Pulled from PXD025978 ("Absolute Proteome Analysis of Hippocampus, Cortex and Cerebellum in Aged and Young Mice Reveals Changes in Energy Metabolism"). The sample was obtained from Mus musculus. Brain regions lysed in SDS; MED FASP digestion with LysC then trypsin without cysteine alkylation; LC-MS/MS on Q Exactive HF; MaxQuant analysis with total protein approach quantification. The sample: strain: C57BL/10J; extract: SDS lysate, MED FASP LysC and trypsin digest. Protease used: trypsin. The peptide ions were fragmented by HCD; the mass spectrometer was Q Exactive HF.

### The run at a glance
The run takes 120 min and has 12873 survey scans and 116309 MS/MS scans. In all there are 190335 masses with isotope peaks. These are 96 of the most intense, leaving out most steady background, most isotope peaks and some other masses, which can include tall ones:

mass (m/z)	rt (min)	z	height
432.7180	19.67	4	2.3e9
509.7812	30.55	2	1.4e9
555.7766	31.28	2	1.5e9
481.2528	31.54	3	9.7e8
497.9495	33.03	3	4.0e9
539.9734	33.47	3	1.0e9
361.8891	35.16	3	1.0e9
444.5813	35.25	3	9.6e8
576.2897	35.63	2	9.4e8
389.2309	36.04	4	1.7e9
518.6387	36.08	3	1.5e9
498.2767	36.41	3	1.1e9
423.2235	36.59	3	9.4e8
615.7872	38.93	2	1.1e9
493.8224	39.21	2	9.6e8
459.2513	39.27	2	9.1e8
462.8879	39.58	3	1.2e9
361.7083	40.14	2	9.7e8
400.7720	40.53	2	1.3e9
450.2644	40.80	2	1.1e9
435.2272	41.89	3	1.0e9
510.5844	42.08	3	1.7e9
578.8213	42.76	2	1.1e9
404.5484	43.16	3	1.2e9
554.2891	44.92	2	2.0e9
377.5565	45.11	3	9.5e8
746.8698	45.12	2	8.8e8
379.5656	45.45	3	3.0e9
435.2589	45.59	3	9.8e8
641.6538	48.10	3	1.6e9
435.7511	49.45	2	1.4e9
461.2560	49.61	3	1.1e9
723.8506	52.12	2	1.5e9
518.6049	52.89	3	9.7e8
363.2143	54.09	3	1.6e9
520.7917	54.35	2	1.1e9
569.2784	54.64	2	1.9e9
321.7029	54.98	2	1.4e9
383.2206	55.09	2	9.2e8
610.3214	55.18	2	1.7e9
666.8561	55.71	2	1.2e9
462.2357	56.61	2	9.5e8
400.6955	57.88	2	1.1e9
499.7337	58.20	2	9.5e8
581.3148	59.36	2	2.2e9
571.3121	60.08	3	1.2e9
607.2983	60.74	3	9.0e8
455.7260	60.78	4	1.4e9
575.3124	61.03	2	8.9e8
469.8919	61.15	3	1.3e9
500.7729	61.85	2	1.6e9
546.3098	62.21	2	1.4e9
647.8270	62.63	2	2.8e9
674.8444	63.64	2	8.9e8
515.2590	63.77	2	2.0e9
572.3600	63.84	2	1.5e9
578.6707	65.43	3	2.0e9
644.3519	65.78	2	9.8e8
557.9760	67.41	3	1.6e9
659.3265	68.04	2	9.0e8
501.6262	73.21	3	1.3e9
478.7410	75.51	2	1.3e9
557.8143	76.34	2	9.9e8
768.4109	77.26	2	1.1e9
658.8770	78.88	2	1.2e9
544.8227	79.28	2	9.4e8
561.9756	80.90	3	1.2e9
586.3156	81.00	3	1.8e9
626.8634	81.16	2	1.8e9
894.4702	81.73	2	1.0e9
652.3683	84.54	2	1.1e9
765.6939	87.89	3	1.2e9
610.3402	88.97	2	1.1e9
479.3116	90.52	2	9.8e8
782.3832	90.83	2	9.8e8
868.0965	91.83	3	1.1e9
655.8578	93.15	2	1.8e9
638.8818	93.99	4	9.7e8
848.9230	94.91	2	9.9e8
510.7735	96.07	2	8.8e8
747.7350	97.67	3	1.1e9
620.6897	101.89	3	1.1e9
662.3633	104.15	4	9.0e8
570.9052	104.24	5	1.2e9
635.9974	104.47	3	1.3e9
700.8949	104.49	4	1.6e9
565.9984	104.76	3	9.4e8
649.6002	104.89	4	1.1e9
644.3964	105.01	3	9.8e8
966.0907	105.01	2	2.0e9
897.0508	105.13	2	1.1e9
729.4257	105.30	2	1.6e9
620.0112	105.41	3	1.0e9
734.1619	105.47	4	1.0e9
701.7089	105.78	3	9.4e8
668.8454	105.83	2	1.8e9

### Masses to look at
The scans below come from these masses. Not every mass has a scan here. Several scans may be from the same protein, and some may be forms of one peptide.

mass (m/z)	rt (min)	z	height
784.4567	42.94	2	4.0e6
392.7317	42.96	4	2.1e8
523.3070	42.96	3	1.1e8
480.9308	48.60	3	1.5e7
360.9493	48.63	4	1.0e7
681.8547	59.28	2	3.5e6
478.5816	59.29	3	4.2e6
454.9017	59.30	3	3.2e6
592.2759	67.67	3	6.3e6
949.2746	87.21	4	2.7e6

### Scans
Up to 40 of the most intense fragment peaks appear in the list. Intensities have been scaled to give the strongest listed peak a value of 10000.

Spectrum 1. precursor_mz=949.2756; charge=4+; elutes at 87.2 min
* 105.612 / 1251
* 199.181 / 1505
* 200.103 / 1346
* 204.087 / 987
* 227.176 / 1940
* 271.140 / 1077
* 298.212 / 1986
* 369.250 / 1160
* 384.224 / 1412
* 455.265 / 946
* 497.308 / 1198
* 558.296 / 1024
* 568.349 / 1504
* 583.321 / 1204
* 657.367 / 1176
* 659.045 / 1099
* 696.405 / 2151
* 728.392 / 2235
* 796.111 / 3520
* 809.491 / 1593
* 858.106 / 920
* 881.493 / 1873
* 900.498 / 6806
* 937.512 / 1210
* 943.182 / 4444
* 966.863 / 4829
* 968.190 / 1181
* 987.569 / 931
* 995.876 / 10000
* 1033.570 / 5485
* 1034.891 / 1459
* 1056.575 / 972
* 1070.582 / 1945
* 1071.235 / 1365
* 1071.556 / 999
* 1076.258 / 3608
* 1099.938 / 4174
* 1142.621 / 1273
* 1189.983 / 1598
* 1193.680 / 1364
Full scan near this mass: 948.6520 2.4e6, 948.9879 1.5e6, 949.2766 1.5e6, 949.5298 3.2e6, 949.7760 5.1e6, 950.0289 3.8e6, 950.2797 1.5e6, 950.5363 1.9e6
First choice: ILAAQAQLSAQGGAQPSVEAPAPPRPTATQLTRDLLR, 90%
Protein: Mitochondrial glutamate carrier 1 (Slc25a22, Q9D6M3)
Assigned peaks:
199.181  a2
200.103  int(AQ)
227.176  b2
271.140  int(AAQ)
298.212  b3
369.250  b4
384.224  int(LAAQ)
497.308  b5
568.349  b6
696.405  b7
796.111  y22(3+)
809.491  b8
881.493  y25(3+)
900.498  y26(3+)
943.182  y27(3+)
966.863  y28(3+)
987.569  y18(2+)
995.876  y29(3+)
1033.570  y30(3+)
1076.258  y31(3+)
1099.938  y32(3+)
1142.621  y33(3+)
1189.983  y35(3+)
1193.680  y22(2+)

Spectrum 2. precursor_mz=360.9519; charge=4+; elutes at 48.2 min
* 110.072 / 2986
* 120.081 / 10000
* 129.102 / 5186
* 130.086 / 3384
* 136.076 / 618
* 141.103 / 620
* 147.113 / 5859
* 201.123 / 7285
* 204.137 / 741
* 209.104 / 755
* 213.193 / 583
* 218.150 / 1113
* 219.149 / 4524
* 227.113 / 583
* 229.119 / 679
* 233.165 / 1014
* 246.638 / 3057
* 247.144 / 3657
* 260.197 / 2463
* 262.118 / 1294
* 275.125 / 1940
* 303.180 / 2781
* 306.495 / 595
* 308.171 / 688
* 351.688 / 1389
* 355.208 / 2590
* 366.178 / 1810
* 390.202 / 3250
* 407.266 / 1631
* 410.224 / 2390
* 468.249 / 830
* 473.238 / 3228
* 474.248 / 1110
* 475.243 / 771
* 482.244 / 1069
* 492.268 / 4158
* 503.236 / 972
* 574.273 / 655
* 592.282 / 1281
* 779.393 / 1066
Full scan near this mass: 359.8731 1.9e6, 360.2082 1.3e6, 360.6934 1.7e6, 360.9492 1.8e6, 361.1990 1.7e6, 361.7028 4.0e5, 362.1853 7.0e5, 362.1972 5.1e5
First choice: IWRHEGPSAFLK, 90%
Protein: Mitochondrial glutamate carrier 1 (Slc25a22, Q9D6M3)
Assigned peaks:
110.072  immonium H
120.081  immonium F
129.102  y1-H2O
130.086  y1-NH3
147.113  y1
204.137  y3(2+)
260.197  y2
390.202  b6(2+)
407.266  y3
473.238  b8-H2O(2+)
482.244  b8(2+)
779.393  b6

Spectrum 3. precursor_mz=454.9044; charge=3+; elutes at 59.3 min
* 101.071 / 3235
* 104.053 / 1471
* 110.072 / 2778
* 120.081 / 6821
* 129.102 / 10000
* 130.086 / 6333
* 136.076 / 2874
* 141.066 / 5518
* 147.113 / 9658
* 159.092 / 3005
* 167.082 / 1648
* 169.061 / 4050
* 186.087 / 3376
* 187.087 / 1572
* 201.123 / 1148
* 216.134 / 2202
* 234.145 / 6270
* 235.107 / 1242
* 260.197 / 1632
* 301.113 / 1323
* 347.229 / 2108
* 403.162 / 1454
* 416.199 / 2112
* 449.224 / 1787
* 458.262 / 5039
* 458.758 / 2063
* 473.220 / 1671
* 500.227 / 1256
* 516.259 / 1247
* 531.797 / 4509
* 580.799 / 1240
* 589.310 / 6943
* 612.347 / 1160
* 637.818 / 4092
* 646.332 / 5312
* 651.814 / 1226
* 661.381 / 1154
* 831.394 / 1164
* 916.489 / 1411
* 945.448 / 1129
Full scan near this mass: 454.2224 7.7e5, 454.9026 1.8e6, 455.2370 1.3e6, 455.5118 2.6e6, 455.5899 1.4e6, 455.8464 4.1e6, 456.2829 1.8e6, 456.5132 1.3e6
First choice: ANDFFRHQLSK, 99%
Protein: Mitochondrial glutamate carrier 1 (Slc25a22, Q9D6M3)
Assigned peaks:
101.071  immonium Q
110.072  immonium H
120.081  immonium F
129.102  y1-H2O
130.086  y1-NH3
147.113  y1
169.061  b2-NH3
186.087  b2
201.123  int(LS)
216.134  y2-H2O
234.145  y2
301.113  b3
347.229  y3
449.224  parent-NH3(3+)
458.262  y7(2+)
500.227  b8-NH3(2+)
531.797  y8(2+)
580.799  y9-NH3(2+)
589.310  y9(2+)
612.347  y5
637.818  y10-NH3(2+)
646.332  y10(2+)

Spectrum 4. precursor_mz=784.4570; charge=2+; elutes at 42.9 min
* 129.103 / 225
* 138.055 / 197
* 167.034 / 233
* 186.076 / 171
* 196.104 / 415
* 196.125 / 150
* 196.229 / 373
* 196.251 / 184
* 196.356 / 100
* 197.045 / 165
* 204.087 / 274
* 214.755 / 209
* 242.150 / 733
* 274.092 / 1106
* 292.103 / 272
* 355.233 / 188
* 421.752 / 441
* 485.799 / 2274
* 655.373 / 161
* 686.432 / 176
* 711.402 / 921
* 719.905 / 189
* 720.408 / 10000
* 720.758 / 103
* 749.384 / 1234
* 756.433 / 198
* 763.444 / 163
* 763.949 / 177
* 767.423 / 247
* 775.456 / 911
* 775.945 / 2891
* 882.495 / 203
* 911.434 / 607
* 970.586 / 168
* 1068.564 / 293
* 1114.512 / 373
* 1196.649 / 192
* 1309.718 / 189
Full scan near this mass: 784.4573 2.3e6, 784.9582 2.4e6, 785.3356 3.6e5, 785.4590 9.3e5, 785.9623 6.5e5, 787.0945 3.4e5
First choice: IQLQDAGRIAAQRK, 90%
Protein: Mitochondrial glutamate carrier 1 (Slc25a22, Q9D6M3)
Assigned peaks:
129.103  y1-H2O
242.150  b2
355.233  b3
485.799  y9(2+)
655.373  y12-NH3(2+)
686.432  y6
711.402  b13(2+)
775.456  parent-H2O(2+)
775.945  parent-NH3(2+)
970.586  y9
1196.649  y11-NH3
1309.718  y12-NH3

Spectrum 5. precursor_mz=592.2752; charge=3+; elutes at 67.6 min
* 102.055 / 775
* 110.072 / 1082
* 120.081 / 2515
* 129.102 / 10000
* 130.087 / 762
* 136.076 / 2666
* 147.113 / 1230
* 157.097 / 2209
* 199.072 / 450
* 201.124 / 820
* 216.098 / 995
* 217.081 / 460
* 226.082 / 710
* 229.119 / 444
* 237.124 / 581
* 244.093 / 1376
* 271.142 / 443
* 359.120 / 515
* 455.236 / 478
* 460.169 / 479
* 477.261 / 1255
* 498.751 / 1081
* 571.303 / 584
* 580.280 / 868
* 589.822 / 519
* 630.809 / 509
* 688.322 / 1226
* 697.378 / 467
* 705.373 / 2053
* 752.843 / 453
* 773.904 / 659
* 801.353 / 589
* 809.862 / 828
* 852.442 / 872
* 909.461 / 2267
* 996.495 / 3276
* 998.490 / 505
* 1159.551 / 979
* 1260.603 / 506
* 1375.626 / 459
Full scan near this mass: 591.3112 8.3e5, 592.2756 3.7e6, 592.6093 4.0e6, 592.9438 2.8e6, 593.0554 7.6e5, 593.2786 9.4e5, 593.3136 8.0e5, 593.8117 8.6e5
First choice: GVNEDTYSGFLDCARK, 99%
Protein: Mitochondrial glutamate carrier 1 (Slc25a22, Q9D6M3)
Assigned peaks:
102.055  immonium E
120.081  immonium F
129.102  a2
130.087  y1-NH3
136.076  immonium Y
147.113  y1
157.097  b2
199.072  int(DT-H2O)
201.124  int(LD-CO)
216.098  int(NE-CO)
217.081  int(DT)
226.082  int(NE-H2O)
229.119  int(LD)
244.093  int(NE)
271.142  b3
359.120  int(NED)
455.236  y8(2+)
460.169  int(NEDT)
477.261  y4
498.751  y9(2+)
580.280  y10(2+)
630.809  y11(2+)
688.322  y12(2+)
705.373  y6
752.843  y13(2+)
801.353  y14-NH3(2+)
809.862  y14(2+)
852.442  y7
909.461  y8
996.495  y9
1159.551  y10
1260.603  y11
1375.626  y12

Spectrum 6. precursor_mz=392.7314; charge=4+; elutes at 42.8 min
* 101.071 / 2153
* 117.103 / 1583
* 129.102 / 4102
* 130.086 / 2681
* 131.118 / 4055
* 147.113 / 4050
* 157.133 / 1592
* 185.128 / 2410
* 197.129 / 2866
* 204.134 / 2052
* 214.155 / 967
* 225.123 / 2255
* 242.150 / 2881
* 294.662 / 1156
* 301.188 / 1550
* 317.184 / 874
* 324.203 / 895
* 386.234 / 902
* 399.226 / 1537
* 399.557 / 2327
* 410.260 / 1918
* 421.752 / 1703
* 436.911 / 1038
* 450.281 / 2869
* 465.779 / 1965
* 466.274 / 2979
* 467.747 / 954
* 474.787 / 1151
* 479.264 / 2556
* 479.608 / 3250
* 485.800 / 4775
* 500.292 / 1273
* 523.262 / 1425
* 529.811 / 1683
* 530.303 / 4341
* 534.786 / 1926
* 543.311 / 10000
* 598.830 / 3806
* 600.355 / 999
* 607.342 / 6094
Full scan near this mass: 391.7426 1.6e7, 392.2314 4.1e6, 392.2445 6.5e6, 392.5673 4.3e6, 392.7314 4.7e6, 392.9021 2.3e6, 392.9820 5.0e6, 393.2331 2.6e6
First choice: IQLQDAGRIAAQRK, 90%
Protein: Mitochondrial glutamate carrier 1 (Slc25a22, Q9D6M3)
Assigned peaks:
101.071  immonium Q
129.102  y1-H2O
130.086  y1-NH3
147.113  y1
157.133  int(IA-CO)
185.128  int(IA)
214.155  a2
225.123  b2-NH3
242.150  b2
324.203  y9(3+)
450.281  y8(2+)
485.800  y9(2+)
543.311  y10(2+)
598.830  y11-NH3(2+)
607.342  y11(2+)

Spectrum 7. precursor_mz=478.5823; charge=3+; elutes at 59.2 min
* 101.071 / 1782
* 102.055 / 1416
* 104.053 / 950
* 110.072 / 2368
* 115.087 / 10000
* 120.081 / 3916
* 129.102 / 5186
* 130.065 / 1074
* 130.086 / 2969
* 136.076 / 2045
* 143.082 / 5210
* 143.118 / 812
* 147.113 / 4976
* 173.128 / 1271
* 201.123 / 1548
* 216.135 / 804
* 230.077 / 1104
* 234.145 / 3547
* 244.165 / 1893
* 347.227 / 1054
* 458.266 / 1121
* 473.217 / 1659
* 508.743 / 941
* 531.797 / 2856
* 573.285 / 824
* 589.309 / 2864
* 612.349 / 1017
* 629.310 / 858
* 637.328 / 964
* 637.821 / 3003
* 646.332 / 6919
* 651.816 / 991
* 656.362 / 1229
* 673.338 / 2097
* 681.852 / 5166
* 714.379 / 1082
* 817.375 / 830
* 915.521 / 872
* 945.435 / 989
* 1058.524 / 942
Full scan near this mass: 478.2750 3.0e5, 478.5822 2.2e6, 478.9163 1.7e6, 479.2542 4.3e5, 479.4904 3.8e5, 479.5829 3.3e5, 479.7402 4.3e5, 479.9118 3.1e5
Against scan 3, the neutral mass is about 71.03 Da heavier. The two peak together, so the shorter may have broken off the longer in the ion source. Shared peaks include that scan's y1, y2, y3, y5, y7(2+), y8(2+), y9(2+) and y10(2+).
First choice: AANDFFRHQLSK, 99%
Protein: Mitochondrial glutamate carrier 1 (Slc25a22, Q9D6M3)
Assigned peaks:
101.071  immonium Q
110.072  immonium H
115.087  a2
120.081  immonium F
129.102  y1-H2O
130.086  y1-NH3
143.082  b2
147.113  y1
173.128  int(LS-CO)
201.123  int(LS)
216.135  y2-H2O
230.077  int(ND)
234.145  y2
347.227  y3
458.266  y7(2+)
531.797  y8(2+)
589.309  y9(2+)
612.349  y5
637.328  y10-H2O(2+)
637.821  y10-NH3(2+)
646.332  y10(2+)
673.338  y11-NH3(2+)
681.852  y11(2+)
915.521  y7

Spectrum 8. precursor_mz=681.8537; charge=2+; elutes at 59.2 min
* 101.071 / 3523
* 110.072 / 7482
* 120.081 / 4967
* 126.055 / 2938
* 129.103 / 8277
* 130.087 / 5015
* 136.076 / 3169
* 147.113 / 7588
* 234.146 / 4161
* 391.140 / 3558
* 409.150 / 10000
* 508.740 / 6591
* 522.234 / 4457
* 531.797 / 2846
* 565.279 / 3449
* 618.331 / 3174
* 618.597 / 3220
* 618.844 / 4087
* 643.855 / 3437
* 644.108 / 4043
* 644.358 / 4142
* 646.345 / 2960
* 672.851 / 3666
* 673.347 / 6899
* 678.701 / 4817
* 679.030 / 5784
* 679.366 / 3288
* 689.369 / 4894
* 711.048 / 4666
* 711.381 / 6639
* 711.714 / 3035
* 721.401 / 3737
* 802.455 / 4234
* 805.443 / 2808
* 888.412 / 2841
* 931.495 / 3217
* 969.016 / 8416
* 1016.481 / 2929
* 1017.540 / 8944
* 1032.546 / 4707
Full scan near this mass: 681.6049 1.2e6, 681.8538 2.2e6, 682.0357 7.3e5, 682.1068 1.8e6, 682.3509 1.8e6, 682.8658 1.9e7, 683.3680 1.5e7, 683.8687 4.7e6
The same neutral mass as scan 3, in a different charge state and at about the same time. Shared peaks include that scan's y1, y2 and y8(2+).
First choice: ANDFFRHQLSK, 98%
Protein: Mitochondrial glutamate carrier 1 (Slc25a22, Q9D6M3)
Assigned peaks:
101.071  immonium Q
110.072  immonium H
120.081  immonium F
129.103  y1-H2O
130.087  y1-NH3
147.113  y1
234.146  y2
508.740  b8(2+)
531.797  y8(2+)
565.279  b9(2+)
672.851  parent-H2O(2+)
888.412  b7
1016.481  b8

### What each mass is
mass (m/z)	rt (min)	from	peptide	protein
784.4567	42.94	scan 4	IQLQDAGRIAAQRK	Slc25a22
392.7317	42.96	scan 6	IQLQDAGRIAAQRK	Slc25a22
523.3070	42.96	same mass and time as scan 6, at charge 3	IQLQDAGRIAAQRK	Slc25a22
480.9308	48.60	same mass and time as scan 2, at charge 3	IWRHEGPSAFLK	Slc25a22
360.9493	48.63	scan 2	IWRHEGPSAFLK	Slc25a22
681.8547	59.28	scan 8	ANDFFRHQLSK	Slc25a22
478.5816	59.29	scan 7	AANDFFRHQLSK	Slc25a22
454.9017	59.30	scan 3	ANDFFRHQLSK	Slc25a22
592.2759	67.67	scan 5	GVNEDTYSGFLDCARK	Slc25a22
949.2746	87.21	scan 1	ILAAQAQLSAQGGAQPSVEAPAPPRPTATQLTRDLLR	Slc25a22

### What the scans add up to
- Scans 1, 2, 3, 4, 5, 6, 7 and 8: 6 peptides of Mitochondrial glutamate carrier 1 (Slc25a22, Q9D6M3). These scans cover residues 85-96, 129-179 and 259-286 of its 323 residues.